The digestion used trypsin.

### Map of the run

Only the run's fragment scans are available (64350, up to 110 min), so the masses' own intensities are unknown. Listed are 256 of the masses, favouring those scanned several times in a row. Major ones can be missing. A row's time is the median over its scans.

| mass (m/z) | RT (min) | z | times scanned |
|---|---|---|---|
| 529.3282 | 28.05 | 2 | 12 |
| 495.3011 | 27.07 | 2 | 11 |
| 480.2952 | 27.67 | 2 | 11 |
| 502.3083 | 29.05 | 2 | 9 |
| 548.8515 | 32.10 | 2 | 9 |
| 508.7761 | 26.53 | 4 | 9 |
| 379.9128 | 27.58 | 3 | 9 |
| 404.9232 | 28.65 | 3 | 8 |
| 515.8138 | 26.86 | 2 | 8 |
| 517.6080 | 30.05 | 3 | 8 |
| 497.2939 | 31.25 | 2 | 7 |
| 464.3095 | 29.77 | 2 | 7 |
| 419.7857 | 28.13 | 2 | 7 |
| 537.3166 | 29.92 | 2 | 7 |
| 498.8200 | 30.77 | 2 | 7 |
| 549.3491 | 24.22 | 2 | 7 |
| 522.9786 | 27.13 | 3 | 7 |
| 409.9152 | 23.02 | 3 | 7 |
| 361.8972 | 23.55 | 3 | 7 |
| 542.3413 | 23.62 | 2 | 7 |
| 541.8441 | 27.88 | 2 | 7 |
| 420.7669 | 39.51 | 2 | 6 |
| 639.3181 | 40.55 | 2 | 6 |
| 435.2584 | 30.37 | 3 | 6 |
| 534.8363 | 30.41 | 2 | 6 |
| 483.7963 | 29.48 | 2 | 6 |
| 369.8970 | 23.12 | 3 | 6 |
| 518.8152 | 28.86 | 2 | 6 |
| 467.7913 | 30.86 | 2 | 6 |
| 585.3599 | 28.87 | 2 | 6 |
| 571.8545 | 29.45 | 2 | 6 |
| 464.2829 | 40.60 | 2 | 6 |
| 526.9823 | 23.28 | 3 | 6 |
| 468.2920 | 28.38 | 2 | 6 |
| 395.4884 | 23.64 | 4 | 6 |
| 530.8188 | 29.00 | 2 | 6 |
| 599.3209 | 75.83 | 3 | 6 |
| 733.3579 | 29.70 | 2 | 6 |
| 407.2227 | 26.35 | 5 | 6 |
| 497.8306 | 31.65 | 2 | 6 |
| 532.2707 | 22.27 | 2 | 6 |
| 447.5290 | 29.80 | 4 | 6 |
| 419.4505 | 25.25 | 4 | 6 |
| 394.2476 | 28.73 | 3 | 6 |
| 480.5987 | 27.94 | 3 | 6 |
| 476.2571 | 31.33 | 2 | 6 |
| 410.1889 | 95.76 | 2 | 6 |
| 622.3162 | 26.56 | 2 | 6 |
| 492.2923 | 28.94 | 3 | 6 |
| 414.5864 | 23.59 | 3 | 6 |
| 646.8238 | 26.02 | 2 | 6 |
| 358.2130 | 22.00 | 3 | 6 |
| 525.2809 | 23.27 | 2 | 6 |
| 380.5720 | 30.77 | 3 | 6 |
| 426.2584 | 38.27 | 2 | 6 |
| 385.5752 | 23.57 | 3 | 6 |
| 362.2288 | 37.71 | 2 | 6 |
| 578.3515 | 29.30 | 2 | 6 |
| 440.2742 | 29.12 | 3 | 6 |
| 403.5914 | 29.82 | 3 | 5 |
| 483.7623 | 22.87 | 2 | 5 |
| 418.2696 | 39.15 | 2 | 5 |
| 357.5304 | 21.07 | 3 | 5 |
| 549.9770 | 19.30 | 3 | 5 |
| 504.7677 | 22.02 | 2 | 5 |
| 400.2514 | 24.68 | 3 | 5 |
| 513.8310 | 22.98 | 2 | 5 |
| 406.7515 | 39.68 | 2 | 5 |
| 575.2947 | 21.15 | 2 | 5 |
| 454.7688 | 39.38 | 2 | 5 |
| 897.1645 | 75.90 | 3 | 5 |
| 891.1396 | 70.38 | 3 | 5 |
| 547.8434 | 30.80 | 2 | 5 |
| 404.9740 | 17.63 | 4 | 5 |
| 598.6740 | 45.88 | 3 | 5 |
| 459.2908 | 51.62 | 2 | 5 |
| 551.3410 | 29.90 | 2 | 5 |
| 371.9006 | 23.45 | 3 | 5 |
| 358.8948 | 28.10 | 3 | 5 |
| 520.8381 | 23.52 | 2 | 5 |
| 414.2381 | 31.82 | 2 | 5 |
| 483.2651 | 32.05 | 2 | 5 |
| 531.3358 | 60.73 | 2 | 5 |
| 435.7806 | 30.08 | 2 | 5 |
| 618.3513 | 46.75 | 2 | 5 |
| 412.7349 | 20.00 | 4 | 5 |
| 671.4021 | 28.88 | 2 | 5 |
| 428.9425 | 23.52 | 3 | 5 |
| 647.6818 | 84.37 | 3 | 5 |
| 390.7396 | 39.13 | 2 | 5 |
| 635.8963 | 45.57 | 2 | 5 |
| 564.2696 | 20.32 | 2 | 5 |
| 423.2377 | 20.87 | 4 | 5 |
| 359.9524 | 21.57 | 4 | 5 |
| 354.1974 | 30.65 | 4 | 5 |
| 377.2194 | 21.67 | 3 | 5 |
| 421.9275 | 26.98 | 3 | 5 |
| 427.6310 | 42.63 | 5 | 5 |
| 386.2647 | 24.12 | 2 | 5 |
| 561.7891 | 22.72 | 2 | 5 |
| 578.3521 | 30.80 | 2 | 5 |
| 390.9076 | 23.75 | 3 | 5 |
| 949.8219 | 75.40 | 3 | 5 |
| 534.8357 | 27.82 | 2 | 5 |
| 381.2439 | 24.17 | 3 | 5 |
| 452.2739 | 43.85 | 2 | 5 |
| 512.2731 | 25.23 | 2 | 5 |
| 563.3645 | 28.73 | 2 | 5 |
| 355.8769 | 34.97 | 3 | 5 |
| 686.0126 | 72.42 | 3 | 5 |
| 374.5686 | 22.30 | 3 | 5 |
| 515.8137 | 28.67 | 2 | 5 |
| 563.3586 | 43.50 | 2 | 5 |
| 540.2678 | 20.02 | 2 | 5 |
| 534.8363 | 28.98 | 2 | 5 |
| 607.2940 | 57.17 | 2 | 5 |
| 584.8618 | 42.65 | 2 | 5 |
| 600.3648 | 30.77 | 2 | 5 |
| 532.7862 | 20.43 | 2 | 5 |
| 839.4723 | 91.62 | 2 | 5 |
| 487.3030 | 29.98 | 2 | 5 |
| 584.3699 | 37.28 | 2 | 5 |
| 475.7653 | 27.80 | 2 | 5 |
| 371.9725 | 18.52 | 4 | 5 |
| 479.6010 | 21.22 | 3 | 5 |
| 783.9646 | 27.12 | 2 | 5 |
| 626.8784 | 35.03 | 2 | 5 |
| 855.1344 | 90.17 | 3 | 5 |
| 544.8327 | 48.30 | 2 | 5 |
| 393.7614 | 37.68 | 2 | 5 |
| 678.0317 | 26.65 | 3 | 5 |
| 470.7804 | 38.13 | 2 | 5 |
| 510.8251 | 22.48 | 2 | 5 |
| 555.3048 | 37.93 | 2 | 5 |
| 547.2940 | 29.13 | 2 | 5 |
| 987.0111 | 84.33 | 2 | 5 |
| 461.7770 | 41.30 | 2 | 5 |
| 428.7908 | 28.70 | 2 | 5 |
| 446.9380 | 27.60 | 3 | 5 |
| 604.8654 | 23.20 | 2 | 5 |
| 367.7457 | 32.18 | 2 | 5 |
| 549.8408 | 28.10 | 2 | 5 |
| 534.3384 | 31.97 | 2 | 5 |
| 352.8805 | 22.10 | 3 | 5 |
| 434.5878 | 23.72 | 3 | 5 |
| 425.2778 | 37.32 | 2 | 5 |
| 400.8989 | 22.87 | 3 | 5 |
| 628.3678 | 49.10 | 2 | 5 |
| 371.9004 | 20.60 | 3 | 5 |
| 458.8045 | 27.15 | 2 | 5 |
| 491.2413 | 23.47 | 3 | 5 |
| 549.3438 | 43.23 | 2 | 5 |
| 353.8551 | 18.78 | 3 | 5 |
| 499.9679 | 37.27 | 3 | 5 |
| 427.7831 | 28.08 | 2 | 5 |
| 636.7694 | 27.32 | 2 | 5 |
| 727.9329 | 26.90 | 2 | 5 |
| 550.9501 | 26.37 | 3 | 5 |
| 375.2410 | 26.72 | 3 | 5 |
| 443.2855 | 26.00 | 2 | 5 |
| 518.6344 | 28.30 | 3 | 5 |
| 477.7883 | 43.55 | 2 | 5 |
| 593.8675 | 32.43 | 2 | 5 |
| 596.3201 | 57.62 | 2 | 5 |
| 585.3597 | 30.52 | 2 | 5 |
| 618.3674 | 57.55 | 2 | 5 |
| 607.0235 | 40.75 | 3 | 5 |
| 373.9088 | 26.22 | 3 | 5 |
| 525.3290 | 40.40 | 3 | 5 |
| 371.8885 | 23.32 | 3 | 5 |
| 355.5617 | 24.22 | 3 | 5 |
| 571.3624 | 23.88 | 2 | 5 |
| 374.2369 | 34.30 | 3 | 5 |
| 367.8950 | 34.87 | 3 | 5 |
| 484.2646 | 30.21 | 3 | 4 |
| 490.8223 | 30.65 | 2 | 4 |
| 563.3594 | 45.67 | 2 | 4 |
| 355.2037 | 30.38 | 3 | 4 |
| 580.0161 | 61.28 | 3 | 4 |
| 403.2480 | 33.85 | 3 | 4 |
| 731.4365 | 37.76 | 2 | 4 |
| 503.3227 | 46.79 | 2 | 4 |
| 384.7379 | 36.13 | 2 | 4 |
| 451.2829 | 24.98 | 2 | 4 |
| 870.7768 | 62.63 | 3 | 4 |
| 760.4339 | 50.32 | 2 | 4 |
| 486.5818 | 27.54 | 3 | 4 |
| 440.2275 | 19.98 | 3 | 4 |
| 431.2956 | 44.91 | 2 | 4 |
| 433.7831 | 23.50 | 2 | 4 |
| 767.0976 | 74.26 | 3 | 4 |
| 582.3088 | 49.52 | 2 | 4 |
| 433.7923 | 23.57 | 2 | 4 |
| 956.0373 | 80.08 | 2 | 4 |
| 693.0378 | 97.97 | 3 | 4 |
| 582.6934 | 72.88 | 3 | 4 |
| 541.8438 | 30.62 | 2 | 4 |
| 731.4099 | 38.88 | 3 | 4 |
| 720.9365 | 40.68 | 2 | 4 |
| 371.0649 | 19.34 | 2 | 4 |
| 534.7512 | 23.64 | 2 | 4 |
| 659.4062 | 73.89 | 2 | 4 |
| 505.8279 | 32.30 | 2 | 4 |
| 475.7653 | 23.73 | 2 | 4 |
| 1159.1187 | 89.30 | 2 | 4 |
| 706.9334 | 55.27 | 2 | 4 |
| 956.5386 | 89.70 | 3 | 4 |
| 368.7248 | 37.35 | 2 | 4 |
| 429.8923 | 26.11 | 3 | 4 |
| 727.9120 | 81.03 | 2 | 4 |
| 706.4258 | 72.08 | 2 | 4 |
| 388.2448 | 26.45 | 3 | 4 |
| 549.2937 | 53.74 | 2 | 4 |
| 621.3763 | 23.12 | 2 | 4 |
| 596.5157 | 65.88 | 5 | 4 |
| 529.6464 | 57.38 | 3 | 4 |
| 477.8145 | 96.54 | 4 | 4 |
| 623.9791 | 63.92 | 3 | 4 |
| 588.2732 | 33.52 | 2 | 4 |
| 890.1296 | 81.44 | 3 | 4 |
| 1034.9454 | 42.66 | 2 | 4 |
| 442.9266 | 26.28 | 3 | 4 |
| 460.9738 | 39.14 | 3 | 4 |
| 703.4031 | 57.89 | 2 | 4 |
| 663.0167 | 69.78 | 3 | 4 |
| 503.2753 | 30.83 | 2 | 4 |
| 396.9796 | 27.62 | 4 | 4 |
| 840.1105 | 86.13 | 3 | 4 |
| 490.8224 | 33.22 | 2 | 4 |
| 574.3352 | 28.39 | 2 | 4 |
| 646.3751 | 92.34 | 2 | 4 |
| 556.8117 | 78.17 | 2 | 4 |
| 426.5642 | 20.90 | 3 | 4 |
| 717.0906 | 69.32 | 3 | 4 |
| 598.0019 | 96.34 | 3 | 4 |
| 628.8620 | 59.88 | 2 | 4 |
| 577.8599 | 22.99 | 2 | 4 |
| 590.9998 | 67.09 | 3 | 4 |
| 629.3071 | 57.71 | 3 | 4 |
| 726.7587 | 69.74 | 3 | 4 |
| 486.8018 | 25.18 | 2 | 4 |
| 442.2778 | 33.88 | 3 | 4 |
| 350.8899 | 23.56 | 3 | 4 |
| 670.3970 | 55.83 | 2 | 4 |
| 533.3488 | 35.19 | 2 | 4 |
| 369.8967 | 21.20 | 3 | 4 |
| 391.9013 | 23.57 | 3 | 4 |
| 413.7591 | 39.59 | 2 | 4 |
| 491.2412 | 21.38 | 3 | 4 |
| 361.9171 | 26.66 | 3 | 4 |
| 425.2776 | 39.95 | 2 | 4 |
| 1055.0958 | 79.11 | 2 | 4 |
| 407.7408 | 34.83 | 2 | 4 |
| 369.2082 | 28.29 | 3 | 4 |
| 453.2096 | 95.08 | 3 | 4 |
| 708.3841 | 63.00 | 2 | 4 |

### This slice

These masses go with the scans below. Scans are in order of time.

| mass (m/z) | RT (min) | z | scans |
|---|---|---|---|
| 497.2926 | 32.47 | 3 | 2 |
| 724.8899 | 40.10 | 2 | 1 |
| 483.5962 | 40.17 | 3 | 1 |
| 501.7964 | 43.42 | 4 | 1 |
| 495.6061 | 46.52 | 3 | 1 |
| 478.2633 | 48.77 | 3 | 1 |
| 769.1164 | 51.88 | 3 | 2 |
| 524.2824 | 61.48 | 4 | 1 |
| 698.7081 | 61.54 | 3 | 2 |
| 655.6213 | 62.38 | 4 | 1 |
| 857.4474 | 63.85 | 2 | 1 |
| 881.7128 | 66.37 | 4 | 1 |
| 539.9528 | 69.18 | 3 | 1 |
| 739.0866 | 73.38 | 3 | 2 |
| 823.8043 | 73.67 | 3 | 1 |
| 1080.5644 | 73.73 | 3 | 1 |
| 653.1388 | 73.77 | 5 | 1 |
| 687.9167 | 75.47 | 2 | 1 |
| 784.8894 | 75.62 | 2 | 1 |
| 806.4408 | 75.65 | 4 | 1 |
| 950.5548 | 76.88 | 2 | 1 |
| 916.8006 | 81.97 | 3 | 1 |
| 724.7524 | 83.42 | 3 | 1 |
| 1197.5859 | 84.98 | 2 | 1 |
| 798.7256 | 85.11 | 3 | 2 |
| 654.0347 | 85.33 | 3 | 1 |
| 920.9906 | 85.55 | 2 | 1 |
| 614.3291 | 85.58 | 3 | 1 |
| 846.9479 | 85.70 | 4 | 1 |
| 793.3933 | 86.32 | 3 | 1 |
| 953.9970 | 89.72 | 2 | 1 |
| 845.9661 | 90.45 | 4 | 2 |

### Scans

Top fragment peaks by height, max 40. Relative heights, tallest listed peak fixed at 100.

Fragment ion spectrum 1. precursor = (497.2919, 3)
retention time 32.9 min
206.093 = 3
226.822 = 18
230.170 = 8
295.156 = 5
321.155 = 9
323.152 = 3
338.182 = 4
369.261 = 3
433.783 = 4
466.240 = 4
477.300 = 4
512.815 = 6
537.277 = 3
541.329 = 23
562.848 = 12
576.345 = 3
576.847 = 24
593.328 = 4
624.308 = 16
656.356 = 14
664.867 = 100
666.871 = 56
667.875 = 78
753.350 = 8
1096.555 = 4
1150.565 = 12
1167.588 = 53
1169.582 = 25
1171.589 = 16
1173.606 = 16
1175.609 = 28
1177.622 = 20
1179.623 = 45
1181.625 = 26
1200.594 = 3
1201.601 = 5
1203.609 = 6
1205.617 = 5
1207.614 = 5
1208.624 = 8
Assignment: [TMTpro]-K[TMTpro]ESAGAYR 99%
Interpreted peaks: y2-NH3 (321.155), y2 (338.182), b1 2+ (369.261), b2 2+ (433.783), y4 (466.240), b3 2+ (477.300), b4 2+ (512.815), y5 (537.277), b5 2+ (541.329), b6 2+ (576.847), y6 (624.308), y7 (753.350)

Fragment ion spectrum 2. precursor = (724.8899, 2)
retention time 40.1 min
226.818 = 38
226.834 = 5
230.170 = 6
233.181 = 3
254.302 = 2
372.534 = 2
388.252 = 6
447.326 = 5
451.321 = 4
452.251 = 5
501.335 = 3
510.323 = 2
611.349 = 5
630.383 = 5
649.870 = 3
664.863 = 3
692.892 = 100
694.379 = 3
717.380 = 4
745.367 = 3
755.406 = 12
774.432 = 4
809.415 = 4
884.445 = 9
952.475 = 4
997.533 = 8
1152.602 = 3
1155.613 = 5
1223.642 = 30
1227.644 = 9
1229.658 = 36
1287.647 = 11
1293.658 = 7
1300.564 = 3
Assignment: [TMTpro]-M[Oxidation]IEGSC[Carbamidomethyl]K[TMTpro] 90%
Interpreted peaks: y1 (451.321), b1 (452.251), b2-CH4SO (501.335), y2 (611.349), b3-CH4SO (630.383), parent-CH4SO 2+ (692.892), b3 (694.379), y4 (755.406), b5-CH4SO (774.432), y5 (884.445), y6 (997.533)

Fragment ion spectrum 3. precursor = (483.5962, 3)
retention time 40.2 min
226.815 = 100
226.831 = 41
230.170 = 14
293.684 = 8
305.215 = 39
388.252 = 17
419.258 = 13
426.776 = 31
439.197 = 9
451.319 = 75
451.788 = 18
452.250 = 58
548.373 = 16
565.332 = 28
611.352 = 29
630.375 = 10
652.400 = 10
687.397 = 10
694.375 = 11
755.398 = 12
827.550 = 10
The same neutral mass as scan 2, in a different charge state and at about the same time. Recurring here: scan 2's b1, b3, y1, y2 and y4.
Assignment: [TMTpro]-M[Oxidation]IEGSC[Carbamidomethyl]K[TMTpro] 99%
Interpreted peaks: cleaved tag (305.215), y1 (451.319), b1 (452.250), b2 (565.332), y2 (611.352), b3-CH4SO (630.375), b4-CH4SO (687.397), b3 (694.375), y4 (755.398)

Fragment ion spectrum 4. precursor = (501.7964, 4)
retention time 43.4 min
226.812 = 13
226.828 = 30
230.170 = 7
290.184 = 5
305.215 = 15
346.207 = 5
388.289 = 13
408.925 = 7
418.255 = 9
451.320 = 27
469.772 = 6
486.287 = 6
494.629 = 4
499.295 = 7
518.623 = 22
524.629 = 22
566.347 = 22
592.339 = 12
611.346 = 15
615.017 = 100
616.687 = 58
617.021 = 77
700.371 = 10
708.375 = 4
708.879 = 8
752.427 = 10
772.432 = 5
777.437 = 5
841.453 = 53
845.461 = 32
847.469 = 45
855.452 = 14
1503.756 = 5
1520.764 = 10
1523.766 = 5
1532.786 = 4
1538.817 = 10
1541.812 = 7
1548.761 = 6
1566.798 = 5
Assignment: [TMTpro]-RTEK[TMTpro]EWDK[TMTpro] 65%
Interpreted peaks: cleaved tag (305.215), b3 2+ (346.207), b5 3+ (418.255), y1 (451.320), b7 3+ (518.623), y2 (566.347), y3 (752.427), y7 2+ (772.432), b7 2+ (777.437)

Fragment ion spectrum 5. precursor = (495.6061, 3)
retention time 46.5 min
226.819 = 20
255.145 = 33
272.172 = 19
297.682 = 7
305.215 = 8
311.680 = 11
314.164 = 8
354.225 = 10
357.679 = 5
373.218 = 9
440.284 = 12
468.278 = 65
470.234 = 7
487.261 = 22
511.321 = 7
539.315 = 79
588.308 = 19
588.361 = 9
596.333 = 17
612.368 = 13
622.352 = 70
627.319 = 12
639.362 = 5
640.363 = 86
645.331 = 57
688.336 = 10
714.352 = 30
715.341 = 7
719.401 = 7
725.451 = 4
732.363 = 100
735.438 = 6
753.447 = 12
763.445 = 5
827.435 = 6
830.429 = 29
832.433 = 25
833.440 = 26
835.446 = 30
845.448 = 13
Assignment: [TMTpro]-YATLSGTNTPR 99%
Interpreted peaks: y2-NH3 (255.145), y2 (272.172), cleaved tag (305.215), y6-H2O 2+ (314.164), y7-H2O 2+ (357.679), y3 (373.218), a1 (440.284), b1 (468.278), y4-NH3 (470.234), y4 (487.261), a2 (511.321), b2 (539.315), y5 (588.308), a3 (612.368), b3-H2O (622.352), y6-H2O (627.319), b3 (640.363), y6 (645.331), y7-H2O (714.352), y7-NH3 (715.341), a4 (725.451), y7 (732.363), b4-H2O (735.438), b4 (753.447), y8-H2O (827.435), y8 (845.448)

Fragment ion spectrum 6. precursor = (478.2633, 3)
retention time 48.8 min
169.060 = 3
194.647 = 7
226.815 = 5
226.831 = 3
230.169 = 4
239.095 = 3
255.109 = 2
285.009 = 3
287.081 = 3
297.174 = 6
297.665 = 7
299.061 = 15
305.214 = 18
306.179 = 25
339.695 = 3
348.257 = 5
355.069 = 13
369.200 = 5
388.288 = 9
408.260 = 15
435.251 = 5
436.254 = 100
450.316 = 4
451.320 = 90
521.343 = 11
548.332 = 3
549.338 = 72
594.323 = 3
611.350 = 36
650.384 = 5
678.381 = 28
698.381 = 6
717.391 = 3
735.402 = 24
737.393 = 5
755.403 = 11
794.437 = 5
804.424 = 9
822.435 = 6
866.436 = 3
Relative to scan 2, this peptide measures about 16.00 Da lighter. The peaks in common include that scan's y1, y2 and y4. Moved by the same mass: that scan's b1 to 436.254, b3 to 678.381.
Assignment: [TMTpro]-MIEGSC[Carbamidomethyl]K[TMTpro] 99%
Interpreted peaks: y2-NH3 2+ (297.665), cleaved tag (305.214), y2 2+ (306.179), y4-H2O 2+ (369.200), a1 (408.260), b1 (436.254), y1 (451.320), a2 (521.343), b2 (549.338), y2-NH3 (594.323), y2 (611.350), a3 (650.384), b3 (678.381), y3 (698.381), b4-H2O (717.391), b4 (735.402), y4-H2O (737.393), y4 (755.403), a5 (794.437), b5-H2O (804.424), b5 (822.435), y5-H2O (866.436)

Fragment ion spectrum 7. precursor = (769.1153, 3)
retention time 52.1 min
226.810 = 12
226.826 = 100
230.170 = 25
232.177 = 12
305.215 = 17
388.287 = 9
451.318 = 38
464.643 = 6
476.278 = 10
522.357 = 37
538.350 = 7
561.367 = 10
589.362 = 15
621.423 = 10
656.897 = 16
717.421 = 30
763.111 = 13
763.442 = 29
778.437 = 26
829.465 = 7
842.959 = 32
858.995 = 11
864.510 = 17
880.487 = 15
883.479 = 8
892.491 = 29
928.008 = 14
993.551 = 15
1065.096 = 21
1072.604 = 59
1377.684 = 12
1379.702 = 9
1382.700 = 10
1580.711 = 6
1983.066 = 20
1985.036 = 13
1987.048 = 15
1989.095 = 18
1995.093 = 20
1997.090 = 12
Assignment: [TMTpro]-GNLQYK[TMTpro]ENEVAK[TMTpro] 99%
Interpreted peaks: cleaved tag (305.215), y1 (451.318), b2 (476.278), y2 (522.357), a3 (561.367), b3 (589.362), y3 (621.423), b6 2+ (656.897), b4 (717.421), parent-H2O 3+ (763.111), parent-NH3 3+ (763.442), b8 2+ (778.437), b9 2+ (842.959), y9 2+ (858.995), y5 (864.510), b5 (880.487), b10-H2O 2+ (883.479), b10 2+ (892.491), b11 2+ (928.008), y6 (993.551)

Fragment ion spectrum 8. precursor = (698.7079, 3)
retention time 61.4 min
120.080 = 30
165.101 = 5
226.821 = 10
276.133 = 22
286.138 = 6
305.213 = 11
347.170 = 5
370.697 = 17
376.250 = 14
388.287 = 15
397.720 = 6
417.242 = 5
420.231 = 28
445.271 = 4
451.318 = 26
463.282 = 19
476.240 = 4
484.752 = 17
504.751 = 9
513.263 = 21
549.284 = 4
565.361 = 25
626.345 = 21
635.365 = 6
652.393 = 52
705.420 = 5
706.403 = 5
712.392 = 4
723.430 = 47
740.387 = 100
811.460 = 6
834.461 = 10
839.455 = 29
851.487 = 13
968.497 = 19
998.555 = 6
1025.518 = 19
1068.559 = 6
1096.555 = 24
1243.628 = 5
Assignment: [TMTpro]-ASYNVEGAFQASNK[TMTpro] 99%
Interpreted peaks: imm(F) (120.080), int(FQ) (276.133), int(VEG) (286.138), cleaved tag (305.213), int(AFQ) (347.170), b1 (376.250), y5-H2O 2+ (417.242), b2-H2O (445.271), y1 (451.318), b2 (463.282), y2 (565.361), b3 (626.345), y3-NH3 (635.365), y3 (652.393), y4-H2O (705.420), y4-NH3 (706.403), a4 (712.392), y4 (723.430), b4 (740.387), a5 (811.460), y5-NH3 (834.461), b5 (839.455), y5 (851.487), b6 (968.497), y6 (998.555), b7 (1025.518), a8 (1068.559), b8 (1096.555), b9 (1243.628)

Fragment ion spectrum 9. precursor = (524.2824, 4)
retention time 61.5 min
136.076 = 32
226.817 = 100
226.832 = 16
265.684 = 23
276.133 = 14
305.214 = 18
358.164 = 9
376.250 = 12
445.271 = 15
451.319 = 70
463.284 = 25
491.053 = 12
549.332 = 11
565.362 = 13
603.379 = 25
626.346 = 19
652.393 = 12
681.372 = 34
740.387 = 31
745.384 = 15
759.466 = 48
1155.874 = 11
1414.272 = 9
Same neutral mass as scan 8, in a different charge state and at about the same time. Recurring here: that scan's b1, b2, b3, b4, y1, y2 and y3.
Assignment: [TMTpro]-ASYNVEGAFQASNK[TMTpro] 99%
Interpreted peaks: imm(Y) (136.076), int(GAF) (276.133), cleaved tag (305.214), b1 (376.250), b2-H2O (445.271), y1 (451.319), b2 (463.284), y2 (565.362), b3 (626.346), y3 (652.393), b4 (740.387)

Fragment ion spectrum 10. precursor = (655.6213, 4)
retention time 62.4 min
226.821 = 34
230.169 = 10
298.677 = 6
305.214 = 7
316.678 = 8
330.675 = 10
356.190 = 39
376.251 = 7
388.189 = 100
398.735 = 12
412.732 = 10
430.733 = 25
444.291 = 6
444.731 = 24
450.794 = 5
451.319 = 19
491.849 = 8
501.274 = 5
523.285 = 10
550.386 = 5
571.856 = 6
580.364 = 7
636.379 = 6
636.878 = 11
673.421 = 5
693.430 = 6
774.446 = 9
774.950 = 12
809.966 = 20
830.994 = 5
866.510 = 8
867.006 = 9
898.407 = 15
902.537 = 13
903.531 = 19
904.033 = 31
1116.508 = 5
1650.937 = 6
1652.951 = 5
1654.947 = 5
Assignment: [TMTpro]-AM[Oxidation]HDIIASDTFDK[TMTpro]VK[TMTpro] 99%
Interpreted peaks: cleaved tag (305.214), b3 2+ (330.675), b1 (376.251), b4 2+ (388.189), b5 2+ (444.731), y1 (451.319), y3 2+ (491.849), b6 2+ (501.274), b2 (523.285), y2 (550.386), y6 2+ (673.421), y8 2+ (774.446), y8 2+ isotope (774.950), y9 2+ (809.966), y10 2+ (866.510), y10 2+ isotope (867.006)

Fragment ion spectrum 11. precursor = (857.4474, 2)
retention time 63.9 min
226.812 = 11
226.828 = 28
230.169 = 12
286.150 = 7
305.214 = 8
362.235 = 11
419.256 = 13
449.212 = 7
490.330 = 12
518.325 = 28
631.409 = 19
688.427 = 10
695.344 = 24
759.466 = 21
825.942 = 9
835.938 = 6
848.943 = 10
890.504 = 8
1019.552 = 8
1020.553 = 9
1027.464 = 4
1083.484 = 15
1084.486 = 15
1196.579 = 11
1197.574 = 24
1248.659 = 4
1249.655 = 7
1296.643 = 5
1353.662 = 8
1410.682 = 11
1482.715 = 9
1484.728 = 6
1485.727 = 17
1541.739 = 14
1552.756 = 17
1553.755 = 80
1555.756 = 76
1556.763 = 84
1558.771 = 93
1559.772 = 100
Assignment: [TMTpro]-GGVLGAMETQYQR 99%
Interpreted peaks: y2-NH3 (286.150), cleaved tag (305.214), b1 (362.235), b2 (419.256), y3-NH3 (449.212), a3 (490.330), b3 (518.325), b4 (631.409), b5 (688.427), y5 (695.344), b6 (759.466), b7 (890.504), b8 (1019.552), b8 isotope (1020.553), y9 (1083.484), y9 isotope (1084.486), y10 (1196.579), b10 (1248.659)

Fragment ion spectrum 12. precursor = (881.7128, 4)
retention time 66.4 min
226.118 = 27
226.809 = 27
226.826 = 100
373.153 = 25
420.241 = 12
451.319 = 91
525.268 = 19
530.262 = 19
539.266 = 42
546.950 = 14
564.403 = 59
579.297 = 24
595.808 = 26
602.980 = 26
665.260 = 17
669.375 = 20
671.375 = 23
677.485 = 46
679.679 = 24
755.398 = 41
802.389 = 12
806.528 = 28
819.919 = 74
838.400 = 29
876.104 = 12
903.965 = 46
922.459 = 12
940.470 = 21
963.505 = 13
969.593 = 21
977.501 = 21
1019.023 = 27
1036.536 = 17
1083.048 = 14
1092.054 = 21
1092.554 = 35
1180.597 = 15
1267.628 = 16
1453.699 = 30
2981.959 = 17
Assignment: [TMTpro]-K[TMTpro]YGHNEGDEPAFTQPQM[Oxidation]YELIK[TMTpro] 99%
Interpreted peaks: int(QP) (226.118), int(PQM[Oxidation]) (373.153), y1 (451.319), b9 3+ (546.950), y2 (564.403), b10 3+ (579.297), b11 3+ (602.980), int(PQM[Oxidation]YE) (665.260), b6 2+ (669.375), y8 2+ (671.375), y3 (677.485), b8 2+ (755.398), y4 (806.528), b9 2+ (819.919), b11 2+ (903.965), y5 (969.593), b12 2+ (977.501), b13-H2O 2+ (1019.023), b14-H2O 2+ (1083.048), b14 2+ (1092.054), b14 2+ isotope (1092.554)

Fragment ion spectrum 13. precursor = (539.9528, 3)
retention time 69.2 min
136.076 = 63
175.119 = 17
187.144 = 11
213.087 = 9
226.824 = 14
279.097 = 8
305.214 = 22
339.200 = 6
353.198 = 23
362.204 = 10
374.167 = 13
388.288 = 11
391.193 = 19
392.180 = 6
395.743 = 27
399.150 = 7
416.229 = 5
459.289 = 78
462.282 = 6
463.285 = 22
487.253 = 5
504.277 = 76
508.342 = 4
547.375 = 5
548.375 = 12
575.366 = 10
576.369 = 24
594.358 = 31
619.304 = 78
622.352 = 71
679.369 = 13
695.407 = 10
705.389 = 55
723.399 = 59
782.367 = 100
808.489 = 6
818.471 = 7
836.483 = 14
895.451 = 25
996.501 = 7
Assignment: [TMTpro]-PGYTLYDLSER 99%
Interpreted peaks: imm(Y) (136.076), y1 (175.119), int(YD) (279.097), cleaved tag (305.214), y3-NH3 (374.167), y3 (391.193), int(LYD) (392.180), b2 (459.289), y4-NH3 (487.253), y4 (504.277), a3 (594.358), y5 (619.304), b3 (622.352), a4 (695.407), b4-H2O (705.389), b4 (723.399), y6 (782.367), a5 (808.489), b5-H2O (818.471), b5 (836.483), y7 (895.451), y8 (996.501)

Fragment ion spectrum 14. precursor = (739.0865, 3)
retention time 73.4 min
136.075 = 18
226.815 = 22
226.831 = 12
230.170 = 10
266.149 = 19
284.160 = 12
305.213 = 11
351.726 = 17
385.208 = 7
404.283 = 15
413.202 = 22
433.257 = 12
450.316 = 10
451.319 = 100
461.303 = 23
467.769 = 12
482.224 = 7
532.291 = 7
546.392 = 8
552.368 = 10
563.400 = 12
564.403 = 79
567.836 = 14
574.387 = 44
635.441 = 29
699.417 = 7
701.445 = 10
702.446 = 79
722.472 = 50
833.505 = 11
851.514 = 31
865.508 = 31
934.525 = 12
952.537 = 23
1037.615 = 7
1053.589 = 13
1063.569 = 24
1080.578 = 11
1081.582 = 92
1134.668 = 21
Assignment: [TMTpro]-VGLQYSEPSVESALK[TMTpro] 99%
Interpreted peaks: imm(Y) (136.075), int(PSV-H2O) (266.149), int(PSV) (284.160), cleaved tag (305.213), b1 (404.283), int(EPSV) (413.202), y1 (451.319), b2 (461.303), a3 (546.392), y2 (564.403), y8 2+ (567.836), b3 (574.387), y3 (635.441), b4 (702.446), y4 (722.472), y5-H2O (833.505), y5 (851.514), b5 (865.508), b6-H2O (934.525), b6 (952.537), y7 (1037.615), a7 (1053.589), b7-H2O (1063.569), b7 (1081.582), y8 (1134.668)

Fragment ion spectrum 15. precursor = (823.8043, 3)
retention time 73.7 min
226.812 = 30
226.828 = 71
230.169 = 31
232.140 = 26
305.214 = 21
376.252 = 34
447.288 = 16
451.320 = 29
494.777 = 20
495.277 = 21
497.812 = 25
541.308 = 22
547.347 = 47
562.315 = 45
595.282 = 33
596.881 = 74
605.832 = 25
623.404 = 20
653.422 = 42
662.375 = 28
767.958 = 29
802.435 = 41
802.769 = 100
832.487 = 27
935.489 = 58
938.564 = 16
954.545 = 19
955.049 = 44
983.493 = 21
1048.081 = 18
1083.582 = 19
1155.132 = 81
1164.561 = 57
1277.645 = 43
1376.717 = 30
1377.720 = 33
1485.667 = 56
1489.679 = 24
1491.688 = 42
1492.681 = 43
Assignment: [TMTpro]-AADK[TMTpro]VVIGGDQLVSFEGR 99%
Interpreted peaks: y2 (232.140), cleaved tag (305.214), b1 (376.252), b2 (447.288), b4 2+ (497.812), b5 2+ (547.347), b3 (562.315), y5 (595.282), b6 2+ (596.881), b7 2+ (653.422), b10 2+ (767.958), y8 (935.489), y15 2+ (954.545), y11 (1164.561), y12 (1277.645), y13 (1376.717), y13 isotope (1377.720)

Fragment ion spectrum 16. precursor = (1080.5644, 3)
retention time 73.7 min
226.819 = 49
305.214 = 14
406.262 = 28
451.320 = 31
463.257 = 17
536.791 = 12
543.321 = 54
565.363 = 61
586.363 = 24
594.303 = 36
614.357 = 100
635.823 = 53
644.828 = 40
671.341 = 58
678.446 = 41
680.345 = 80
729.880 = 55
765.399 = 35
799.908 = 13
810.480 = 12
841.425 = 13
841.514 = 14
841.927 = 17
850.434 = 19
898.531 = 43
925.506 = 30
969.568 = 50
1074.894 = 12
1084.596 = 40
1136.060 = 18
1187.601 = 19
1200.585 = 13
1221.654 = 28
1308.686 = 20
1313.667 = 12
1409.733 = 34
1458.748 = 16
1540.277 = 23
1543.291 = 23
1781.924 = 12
Assignment: [TMTpro]-THAPVDFDTAVASTITSHDAGYINK[TMTpro] 99%
Interpreted peaks: cleaved tag (305.214), b1 (406.262), y1 (451.320), b6 2+ (463.257), b7 2+ (536.791), b2 (543.321), y2 (565.363), a3 (586.363), b8 2+ (594.303), b3 (614.357), b9-H2O 2+ (635.823), b9 2+ (644.828), b10-H2O 2+ (671.341), y3 (678.446), b10 2+ (680.345), b11 2+ (729.880), b12 2+ (765.399), b13-H2O 2+ (799.908), b5 (810.480), y4 (841.514), b14-H2O 2+ (850.434), y5 (898.531), b6 (925.506), y6 (969.568), parent-NH3 3+ (1074.894), y7 (1084.596), b19 2+ (1136.060), b8 (1187.601), y8 (1221.654), y9 (1308.686), y22 2+ (1313.667), y10 (1409.733), b11 (1458.748), y14 (1781.924)

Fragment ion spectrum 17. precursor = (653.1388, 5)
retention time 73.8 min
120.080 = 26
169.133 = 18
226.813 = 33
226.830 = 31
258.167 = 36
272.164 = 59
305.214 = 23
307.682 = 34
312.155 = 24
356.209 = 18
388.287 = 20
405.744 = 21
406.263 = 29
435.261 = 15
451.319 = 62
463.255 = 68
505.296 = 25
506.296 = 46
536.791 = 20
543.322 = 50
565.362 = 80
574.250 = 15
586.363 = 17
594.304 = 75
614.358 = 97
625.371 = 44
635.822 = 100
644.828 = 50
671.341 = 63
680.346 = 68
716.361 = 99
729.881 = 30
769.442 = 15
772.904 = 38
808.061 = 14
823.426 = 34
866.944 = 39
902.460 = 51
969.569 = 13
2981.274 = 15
Compared with scan 16, the neutral mass is about 21.99 Da heavier. Recurring here: that scan's b7 2+, b8 2+, b9 2+, b10 2+, b11 2+, y1, y2 and y6.
Assignment: [TMTpro]-THAPVDFDTAVASTITSHDAGYINK[TMTpro] plus a sodium ion in place of a proton (+21.982 Da), site not determined 90%
Interpreted peaks: imm(F) (120.080), b2 2+ (272.164), cleaved tag (305.214), b3 2+ (307.682), int(PVD) (312.155), b4 2+ (356.209), b5 2+ (405.744), b1 (406.263), y1 (451.319), b6 2+ (463.255), b7 2+ (536.791), b2 (543.322), y2 (565.362), int(PVDFD) (574.250), a3 (586.363), b8 2+ (594.304), b3 (614.358), b9-H2O 2+ (635.822), b9 2+ (644.828), b10-H2O 2+ (671.341), b10 2+ (680.346), y10 2+ (716.361), b11 2+ (729.881), y11 2+ (772.904), y12 2+ (823.426), y13 2+ (866.944), y14 2+ (902.460), y6 (969.569)

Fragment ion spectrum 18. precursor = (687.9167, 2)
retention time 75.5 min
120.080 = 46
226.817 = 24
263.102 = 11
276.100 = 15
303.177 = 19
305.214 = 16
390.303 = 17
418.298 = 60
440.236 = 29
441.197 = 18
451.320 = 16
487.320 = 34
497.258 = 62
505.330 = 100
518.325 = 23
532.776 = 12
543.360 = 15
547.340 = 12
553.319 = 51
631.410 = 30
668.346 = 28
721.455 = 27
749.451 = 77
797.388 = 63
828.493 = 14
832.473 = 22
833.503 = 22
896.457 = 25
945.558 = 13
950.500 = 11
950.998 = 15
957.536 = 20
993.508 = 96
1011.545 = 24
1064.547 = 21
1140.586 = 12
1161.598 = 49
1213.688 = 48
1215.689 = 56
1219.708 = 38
Assignment: [TMTpro]-IEVGELVGVR 90%
Interpreted peaks: cleaved tag (305.214), a1 (390.303), b1 (418.298), y5 (543.360), b2 (547.340), y8 (828.493), b5 (832.473), b6 (945.558), y9 (957.536)
Probably mixed in: [TMTpro]-LSPFFDEM[Oxidation]QATPAPVEDIHGAR [z=4] - y3 (303.177), y4 (440.236), b2 (505.330), y5 (553.319), y6 (668.346), b4 (749.451), y7 (797.388), y8 (896.457), y9 (993.508), b6 (1011.545), y10 (1064.547), b7 (1140.586), y11 (1161.598)

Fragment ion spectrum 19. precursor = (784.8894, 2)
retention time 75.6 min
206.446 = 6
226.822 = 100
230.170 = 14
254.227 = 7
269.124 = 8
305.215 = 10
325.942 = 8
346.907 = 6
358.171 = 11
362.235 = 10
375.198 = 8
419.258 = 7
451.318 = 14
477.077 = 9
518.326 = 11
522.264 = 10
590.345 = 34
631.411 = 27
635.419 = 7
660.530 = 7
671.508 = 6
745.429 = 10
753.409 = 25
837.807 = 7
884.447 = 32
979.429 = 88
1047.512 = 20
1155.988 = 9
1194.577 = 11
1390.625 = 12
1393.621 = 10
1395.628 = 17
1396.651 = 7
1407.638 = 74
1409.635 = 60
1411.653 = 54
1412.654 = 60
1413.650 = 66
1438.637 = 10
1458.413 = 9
Assignment: [TMTpro]-GIDYMYFAER 99%
Interpreted peaks: cleaved tag (305.215), y3-NH3 (358.171), b1 (362.235), y3 (375.198), y4 (522.264), b3 (590.345), b4 (753.409), b5 (884.447), y7 (979.429), b6 (1047.512), b7 (1194.577)

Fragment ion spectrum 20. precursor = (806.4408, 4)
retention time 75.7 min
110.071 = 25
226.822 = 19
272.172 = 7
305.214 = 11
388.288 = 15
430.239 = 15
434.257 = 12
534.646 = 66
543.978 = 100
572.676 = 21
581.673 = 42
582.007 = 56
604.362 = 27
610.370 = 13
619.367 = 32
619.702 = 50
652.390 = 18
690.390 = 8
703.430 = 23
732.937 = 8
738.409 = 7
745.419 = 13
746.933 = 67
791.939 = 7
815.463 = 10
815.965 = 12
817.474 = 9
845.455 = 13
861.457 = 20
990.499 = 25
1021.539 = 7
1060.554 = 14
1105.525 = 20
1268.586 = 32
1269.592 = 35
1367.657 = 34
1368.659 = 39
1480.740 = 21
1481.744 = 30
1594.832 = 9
Assignment: [TMTpro]-ELGVNQDK[TMTpro]HLIVYDEGNLFSAPR 99%
Interpreted peaks: imm(H) (110.071), y2 (272.172), cleaved tag (305.214), y4 (430.239), b1 (434.257), b9 3+ (543.978), b10 3+ (581.673), b10 3+ isotope (582.007), b3 (604.362), b11 3+ (619.367), b11 3+ isotope (619.702), b12 3+ (652.390), y6 (690.390), b4 (703.430), b8 2+ (746.933), b9 2+ (815.463), b9 2+ isotope (815.965), b5 (817.474), y8 (861.457), y9 (990.499), b7 (1060.554), y10 (1105.525), y11 (1268.586), y11 isotope (1269.592), y12 (1367.657), y12 isotope (1368.659), y13 (1480.740), y13 isotope (1481.744)

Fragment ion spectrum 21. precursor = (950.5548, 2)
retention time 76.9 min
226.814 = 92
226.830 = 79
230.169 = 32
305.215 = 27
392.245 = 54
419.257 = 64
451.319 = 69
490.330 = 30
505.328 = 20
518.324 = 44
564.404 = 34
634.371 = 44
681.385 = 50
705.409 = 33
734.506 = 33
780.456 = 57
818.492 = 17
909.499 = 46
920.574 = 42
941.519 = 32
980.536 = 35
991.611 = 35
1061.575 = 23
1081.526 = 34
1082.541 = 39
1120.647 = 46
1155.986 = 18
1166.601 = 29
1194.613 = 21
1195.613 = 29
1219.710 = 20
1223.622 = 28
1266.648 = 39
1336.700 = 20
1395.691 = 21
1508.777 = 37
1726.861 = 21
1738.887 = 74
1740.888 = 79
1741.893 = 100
Assignment: [TMTpro]-NVYVEAGEGLLK[TMTpro] 99%
Interpreted peaks: cleaved tag (305.215), b1 (419.257), y1 (451.319), a2 (490.330), b2 (518.324), y2 (564.404), b3 (681.385), y4 (734.506), b4 (780.456), b5 (909.499), y6 (920.574), b6 (980.536), y7 (991.611), y8 (1120.647), b8 (1166.601), y9 (1219.710), b9 (1223.622), b10 (1336.700)

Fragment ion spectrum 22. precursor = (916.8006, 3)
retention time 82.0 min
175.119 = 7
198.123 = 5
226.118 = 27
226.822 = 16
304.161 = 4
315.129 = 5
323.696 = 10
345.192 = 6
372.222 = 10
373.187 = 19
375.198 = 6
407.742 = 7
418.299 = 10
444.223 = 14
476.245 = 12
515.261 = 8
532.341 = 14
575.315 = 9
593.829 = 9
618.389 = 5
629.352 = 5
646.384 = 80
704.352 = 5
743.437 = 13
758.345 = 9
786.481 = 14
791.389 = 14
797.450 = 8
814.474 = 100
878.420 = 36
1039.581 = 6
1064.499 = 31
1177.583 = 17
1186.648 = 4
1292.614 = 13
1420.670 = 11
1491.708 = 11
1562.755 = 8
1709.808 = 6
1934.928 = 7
Assignment: [TMTpro]-LNNPAPQFAAQDLWSSEVTAER 99%
Interpreted peaks: y1 (175.119), int(PQ-CO) (198.123), int(PQ) (226.118), y2 (304.161), int(AQD) (315.129), int(PQF) (373.187), y3 (375.198), b1 (418.299), int(APQF) (444.223), y4 (476.245), int(PQFAA) (515.261), b2 (532.341), y5 (575.315), a3 (618.389), b3-NH3 (629.352), b3 (646.384), y6 (704.352), b4 (743.437), a5 (786.481), y7 (791.389), b5-NH3 (797.450), b5 (814.474), y8 (878.420), b7 (1039.581), y9 (1064.499), y10 (1177.583), b8 (1186.648), y11 (1292.614), y12 (1420.670), y13 (1491.708), y14 (1562.755), y15 (1709.808), y17 (1934.928)

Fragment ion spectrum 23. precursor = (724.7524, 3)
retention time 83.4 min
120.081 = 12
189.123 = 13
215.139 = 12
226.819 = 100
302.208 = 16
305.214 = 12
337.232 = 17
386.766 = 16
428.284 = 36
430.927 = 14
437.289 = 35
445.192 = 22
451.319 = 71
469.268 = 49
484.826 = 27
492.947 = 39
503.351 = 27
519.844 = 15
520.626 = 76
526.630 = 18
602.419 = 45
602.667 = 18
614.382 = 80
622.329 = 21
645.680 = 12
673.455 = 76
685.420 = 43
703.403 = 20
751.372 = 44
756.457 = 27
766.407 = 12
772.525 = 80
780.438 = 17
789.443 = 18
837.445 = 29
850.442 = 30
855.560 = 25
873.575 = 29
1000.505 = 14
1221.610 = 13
Assignment: [TMTpro]-VVVAVTLDDAEAAYK[TMTpro] 99%
Interpreted peaks: cleaved tag (305.214), int(TLDD) (445.192), y1 (451.319), b2 (503.351), b3 (602.419), y2 (614.382), b4 (673.455), y3 (685.420), y4 (756.457), b5 (772.525), b6-H2O (855.560), b6 (873.575)
Probably mixed in: [TMTpro]-LK[TMTpro]TSHDDATVEELVEFVNSR [z=4] - y5 (622.329), y6 (751.372), y7 (850.442), y10 (1221.610)

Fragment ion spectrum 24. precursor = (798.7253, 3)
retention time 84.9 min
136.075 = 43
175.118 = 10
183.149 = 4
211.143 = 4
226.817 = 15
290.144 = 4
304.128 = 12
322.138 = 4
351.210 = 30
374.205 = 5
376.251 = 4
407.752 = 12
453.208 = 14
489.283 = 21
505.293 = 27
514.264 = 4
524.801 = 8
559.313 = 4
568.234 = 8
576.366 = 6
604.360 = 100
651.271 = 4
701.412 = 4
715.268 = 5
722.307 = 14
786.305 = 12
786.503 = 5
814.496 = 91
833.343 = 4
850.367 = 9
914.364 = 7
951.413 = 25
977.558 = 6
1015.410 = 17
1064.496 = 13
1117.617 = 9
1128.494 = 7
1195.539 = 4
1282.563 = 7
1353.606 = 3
Assignment: [TMTpro]-AEVPLYASMLTQAM[Oxidation]DYDR 99%
Interpreted peaks: imm(Y) (136.075), y1 (175.118), int(PL-CO) (183.149), int(PL) (211.143), y2 (290.144), int(YAS-H2O) (304.128), int(YAS) (322.138), int(PLY) (374.205), b1 (376.251), y3 (453.208), b2 (505.293), y4 (568.234), a3 (576.366), b3 (604.360), y5-CH4SO (651.271), b4 (701.412), y5 (715.268), y6-CH4SO (722.307), y6 (786.305), a5 (786.503), b5 (814.496), y7-CH4SO (850.367), y7 (914.364), y8-CH4SO (951.413), b6 (977.558), y8 (1015.410), y9-CH4SO (1064.496), b8-H2O (1117.617), y9 (1128.494), y10-CH4SO (1195.539), y11-CH4SO (1282.563), y12-CH4SO (1353.606)

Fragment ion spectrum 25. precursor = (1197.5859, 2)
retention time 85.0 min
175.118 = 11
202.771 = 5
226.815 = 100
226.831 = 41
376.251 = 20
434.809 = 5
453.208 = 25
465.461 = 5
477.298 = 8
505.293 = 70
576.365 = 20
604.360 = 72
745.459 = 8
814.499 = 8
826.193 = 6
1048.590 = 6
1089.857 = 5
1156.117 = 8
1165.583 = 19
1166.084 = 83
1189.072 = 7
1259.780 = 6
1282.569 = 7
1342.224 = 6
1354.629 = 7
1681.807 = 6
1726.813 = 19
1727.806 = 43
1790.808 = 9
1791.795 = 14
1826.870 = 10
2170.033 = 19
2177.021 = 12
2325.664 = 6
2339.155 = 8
The same neutral mass as scan 24, at another charge and at about the same time. A modification may sit on another residue here, which would move the fragments between the two sites. Recurring here: scan 24's b1, b2, b3, b5, y1 and y3.
Assignment: [TMTpro]-AEVPLYASM[Oxidation]LTQAMDYDR 55% or [TMTpro]-AEVPLYASMLTQAM[Oxidation]DYDR 35%
Interpreted peaks, taking the likeliest candidate: y1 (175.118), b1 (376.251), y3 (453.208), a2 (477.298), b2 (505.293), a3 (576.365), b3 (604.360), b5 (814.499), b7 (1048.590), parent-CH4SO 2+ (1165.583), parent-NH3 2+ (1189.072), y11-CH4SO (1282.569), y15-CH4SO (1726.813), y15 (1790.808)

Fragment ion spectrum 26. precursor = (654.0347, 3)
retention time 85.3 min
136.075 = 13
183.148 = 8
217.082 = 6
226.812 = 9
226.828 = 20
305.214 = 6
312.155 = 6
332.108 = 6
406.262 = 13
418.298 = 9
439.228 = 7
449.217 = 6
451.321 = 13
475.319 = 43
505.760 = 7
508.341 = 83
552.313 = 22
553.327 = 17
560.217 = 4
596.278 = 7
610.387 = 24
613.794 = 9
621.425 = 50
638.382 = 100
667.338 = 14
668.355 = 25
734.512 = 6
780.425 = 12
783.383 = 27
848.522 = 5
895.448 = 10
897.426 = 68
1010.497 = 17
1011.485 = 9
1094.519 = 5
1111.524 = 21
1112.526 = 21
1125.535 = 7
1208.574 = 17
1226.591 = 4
Assignment: [TMTpro]-TFDDNLDTLLGK[TMTpro] 99%
Interpreted peaks: int(DT) (217.082), cleaved tag (305.214), b1 (406.262), y1 (451.321), y2 (508.341), b2 (553.327), y3 (621.425), b3 (668.355), y4 (734.512), b4 (783.383), b5 (897.426), b6 (1010.497), b7 (1125.535), b8-H2O (1208.574), b8 (1226.591)
Probably mixed in: [TMTpro]-LGYPITDDLDIYTR [z=3] - y3 (439.228), b2 (475.319), y4 (552.313), b3 (638.382), y5 (667.338), y6 (780.425), b5 (848.522), y7 (895.448), y9 (1111.524)

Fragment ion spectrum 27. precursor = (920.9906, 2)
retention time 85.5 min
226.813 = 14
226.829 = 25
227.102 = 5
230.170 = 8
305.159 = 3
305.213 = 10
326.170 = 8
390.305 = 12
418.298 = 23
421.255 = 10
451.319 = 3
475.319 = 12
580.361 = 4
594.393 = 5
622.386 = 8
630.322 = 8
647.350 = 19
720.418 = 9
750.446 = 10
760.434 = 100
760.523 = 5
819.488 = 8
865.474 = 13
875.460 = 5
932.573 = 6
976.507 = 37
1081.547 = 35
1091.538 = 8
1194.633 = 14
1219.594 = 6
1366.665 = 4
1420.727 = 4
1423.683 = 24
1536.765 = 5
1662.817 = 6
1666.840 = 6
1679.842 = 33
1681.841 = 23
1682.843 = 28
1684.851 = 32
Assignment: [TMTpro]-LGFQDTDLPEVFR 99%
Interpreted peaks: int(PE) (227.102), y2-NH3 (305.159), cleaved tag (305.213), int(DLP) (326.170), a1 (390.305), b1 (418.298), y3 (421.255), b2 (475.319), a3 (594.393), b3 (622.386), y5-NH3 (630.322), y5 (647.350), b4 (750.446), y6 (760.434), b5 (865.474), y7 (875.460), y8 (976.507), b7 (1081.547), y9 (1091.538), b8 (1194.633), y10 (1219.594), y11 (1366.665), b10 (1420.727), y12 (1423.683)

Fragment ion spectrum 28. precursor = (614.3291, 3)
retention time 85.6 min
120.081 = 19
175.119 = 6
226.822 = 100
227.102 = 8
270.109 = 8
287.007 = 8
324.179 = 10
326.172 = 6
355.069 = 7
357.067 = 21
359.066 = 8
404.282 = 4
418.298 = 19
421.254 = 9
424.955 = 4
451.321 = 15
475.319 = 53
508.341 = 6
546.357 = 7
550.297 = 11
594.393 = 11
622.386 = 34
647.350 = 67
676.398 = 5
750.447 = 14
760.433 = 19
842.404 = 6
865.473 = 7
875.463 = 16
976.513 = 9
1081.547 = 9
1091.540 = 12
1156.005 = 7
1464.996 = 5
The same neutral mass as scan 27, in a different charge state and at about the same time. Shared peaks include that scan's b5, b7, y3, y5, y6, y7, y8 and y9.
Assignment: [TMTpro]-LGFQDTDLPEVFR 99%
Interpreted peaks: imm(F) (120.081), y1 (175.119), int(PE) (227.102), y5 2+ (324.179), int(DLP) (326.172), b1 (418.298), y3 (421.254), b2 (475.319), y4 (550.297), a3 (594.393), b3 (622.386), y5 (647.350), b4 (750.447), y6 (760.433), b5 (865.473), y7 (875.463), y8 (976.513), b7 (1081.547), y9 (1091.540)

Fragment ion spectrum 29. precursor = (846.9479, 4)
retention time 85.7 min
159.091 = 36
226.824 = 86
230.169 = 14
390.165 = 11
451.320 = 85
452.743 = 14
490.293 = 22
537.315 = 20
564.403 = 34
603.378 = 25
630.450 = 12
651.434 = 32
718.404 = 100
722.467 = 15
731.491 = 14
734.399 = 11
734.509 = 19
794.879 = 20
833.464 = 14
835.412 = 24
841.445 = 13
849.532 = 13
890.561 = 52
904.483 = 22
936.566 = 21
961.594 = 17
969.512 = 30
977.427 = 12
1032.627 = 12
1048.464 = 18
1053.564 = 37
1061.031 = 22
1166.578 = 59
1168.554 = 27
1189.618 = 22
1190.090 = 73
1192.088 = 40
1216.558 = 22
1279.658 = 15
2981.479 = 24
Assignment: [TMTpro]-GQIDWFDIPAPGQDEHELAAPAASLK[TMTpro] 99%
Interpreted peaks: imm(W) (159.091), y1 (451.320), b2 (490.293), y2 (564.403), b3 (603.378), y3 (651.434), b4 (718.404), y4 (722.467), y6 (890.561), b5 (904.483), y7 (961.594), y16 2+ (969.512), y8 (1032.627), y18 2+ (1053.564), b7 (1166.578), b18-NH3 2+ (1168.554), b8 (1279.658)

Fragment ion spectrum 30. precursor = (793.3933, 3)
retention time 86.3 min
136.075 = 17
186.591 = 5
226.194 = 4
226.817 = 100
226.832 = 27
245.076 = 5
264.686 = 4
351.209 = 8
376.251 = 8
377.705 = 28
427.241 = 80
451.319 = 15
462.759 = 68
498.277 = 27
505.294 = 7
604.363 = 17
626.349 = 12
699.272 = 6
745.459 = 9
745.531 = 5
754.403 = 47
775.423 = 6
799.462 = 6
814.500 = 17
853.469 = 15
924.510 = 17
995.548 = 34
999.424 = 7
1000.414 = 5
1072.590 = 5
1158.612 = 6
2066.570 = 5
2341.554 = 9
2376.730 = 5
Against scan 24, the neutral mass is about 16.00 Da lighter. Recurring here: scan 24's b1, b2, b3 and b5. Shifted by that mass: scan 24's y5 to 699.272, y8 to 999.424.
Assignment: [TMTpro]-AEVPLYASMLTQAMDYDR 90%
Interpreted peaks: imm(Y) (136.075), b1 (376.251), b2 (505.294), b3 (604.363), y5 (699.272), b5 (814.500), y8 (999.424)

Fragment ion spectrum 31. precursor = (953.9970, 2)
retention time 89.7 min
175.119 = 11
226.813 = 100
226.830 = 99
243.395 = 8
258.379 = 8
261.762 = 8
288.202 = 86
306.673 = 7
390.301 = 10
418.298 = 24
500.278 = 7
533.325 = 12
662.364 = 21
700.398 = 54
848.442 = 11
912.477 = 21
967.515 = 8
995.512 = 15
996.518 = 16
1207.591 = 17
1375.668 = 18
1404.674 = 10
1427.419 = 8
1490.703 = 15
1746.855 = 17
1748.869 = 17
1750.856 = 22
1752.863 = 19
Assignment: [TMTpro]-IDEWFPDLSPDLR 99%
Interpreted peaks: y1 (175.119), y2 (288.202), a1 (390.301), b1 (418.298), y4 (500.278), b2 (533.325), b3 (662.364), y6 (700.398), b4 (848.442), y8 (912.477), a5 (967.515), b5 (995.512), b5 isotope (996.518), b7 (1207.591)

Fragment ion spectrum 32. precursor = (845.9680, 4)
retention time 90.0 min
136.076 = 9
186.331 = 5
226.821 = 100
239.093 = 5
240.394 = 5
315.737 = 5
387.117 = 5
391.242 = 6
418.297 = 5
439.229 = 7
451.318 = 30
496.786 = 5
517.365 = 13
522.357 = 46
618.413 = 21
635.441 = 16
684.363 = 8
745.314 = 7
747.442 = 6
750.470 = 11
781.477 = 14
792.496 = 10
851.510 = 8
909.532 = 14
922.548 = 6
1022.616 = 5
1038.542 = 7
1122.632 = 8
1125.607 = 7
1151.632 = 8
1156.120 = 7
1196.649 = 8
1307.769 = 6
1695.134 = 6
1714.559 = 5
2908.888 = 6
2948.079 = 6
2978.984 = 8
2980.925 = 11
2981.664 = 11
Assignment: [TMTpro]-LVTYQTDANGQPVNQILVEAATDIAK[TMTpro] 99%
Interpreted peaks: imm(Y) (136.076), b1 (418.297), int(QPVN) (439.229), y1 (451.318), b2 (517.365), y2 (522.357), b3 (618.413), y3 (635.441), y4 (750.470), b4 (781.477), y5 (851.510), b5 (909.532), y6 (922.548), y8 (1122.632), b7 (1125.607), b8 (1196.649)

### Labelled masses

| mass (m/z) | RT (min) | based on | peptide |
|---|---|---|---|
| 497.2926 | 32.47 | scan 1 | [TMTpro]-K[TMTpro]ESAGAYR |
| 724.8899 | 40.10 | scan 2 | [TMTpro]-M[Oxidation]IEGSC[Carbamidomethyl]K[TMTpro] |
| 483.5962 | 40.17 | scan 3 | [TMTpro]-M[Oxidation]IEGSC[Carbamidomethyl]K[TMTpro] |
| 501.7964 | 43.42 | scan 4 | [TMTpro]-RTEK[TMTpro]EWDK[TMTpro] (uncertain) |
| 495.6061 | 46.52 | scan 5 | [TMTpro]-YATLSGTNTPR |
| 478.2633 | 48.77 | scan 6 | [TMTpro]-MIEGSC[Carbamidomethyl]K[TMTpro] |
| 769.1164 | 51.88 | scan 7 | [TMTpro]-GNLQYK[TMTpro]ENEVAK[TMTpro] |
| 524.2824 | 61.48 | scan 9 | [TMTpro]-ASYNVEGAFQASNK[TMTpro] |
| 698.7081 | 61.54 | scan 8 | [TMTpro]-ASYNVEGAFQASNK[TMTpro] |
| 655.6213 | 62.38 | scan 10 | [TMTpro]-AM[Oxidation]HDIIASDTFDK[TMTpro]VK[TMTpro] |
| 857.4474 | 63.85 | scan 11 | [TMTpro]-GGVLGAMETQYQR |
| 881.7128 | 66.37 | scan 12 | [TMTpro]-K[TMTpro]YGHNEGDEPAFTQPQM[Oxidation]YELIK[TMTpro] |
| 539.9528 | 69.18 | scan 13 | [TMTpro]-PGYTLYDLSER |
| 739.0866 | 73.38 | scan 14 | [TMTpro]-VGLQYSEPSVESALK[TMTpro] |
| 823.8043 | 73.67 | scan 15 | [TMTpro]-AADK[TMTpro]VVIGGDQLVSFEGR |
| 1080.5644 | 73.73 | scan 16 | [TMTpro]-THAPVDFDTAVASTITSHDAGYINK[TMTpro] |
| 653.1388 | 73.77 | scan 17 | [TMTpro]-THAPVDFDTAVASTITSHDAGYINK[TMTpro] plus a sodium ion in place of a proton (+21.982 Da), site not determined |
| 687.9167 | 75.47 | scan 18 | [TMTpro]-IEVGELVGVR |
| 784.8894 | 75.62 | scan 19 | [TMTpro]-GIDYMYFAER |
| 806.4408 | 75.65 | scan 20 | [TMTpro]-ELGVNQDK[TMTpro]HLIVYDEGNLFSAPR |
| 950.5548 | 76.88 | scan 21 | [TMTpro]-NVYVEAGEGLLK[TMTpro] |
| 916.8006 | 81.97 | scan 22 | [TMTpro]-LNNPAPQFAAQDLWSSEVTAER |
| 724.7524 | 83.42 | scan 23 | [TMTpro]-VVVAVTLDDAEAAYK[TMTpro] |
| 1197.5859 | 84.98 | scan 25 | [TMTpro]-AEVPLYASM[Oxidation]LTQAMDYDR (site uncertain) |
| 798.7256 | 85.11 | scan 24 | [TMTpro]-AEVPLYASMLTQAM[Oxidation]DYDR |
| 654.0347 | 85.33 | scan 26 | [TMTpro]-TFDDNLDTLLGK[TMTpro] |
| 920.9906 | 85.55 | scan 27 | [TMTpro]-LGFQDTDLPEVFR |
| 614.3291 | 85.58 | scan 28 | [TMTpro]-LGFQDTDLPEVFR |
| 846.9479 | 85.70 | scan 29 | [TMTpro]-GQIDWFDIPAPGQDEHELAAPAASLK[TMTpro] |
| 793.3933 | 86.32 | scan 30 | [TMTpro]-AEVPLYASMLTQAMDYDR |
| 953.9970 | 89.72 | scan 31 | [TMTpro]-IDEWFPDLSPDLR |
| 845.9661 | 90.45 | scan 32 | [TMTpro]-LVTYQTDANGQPVNQILVEAATDIAK[TMTpro] |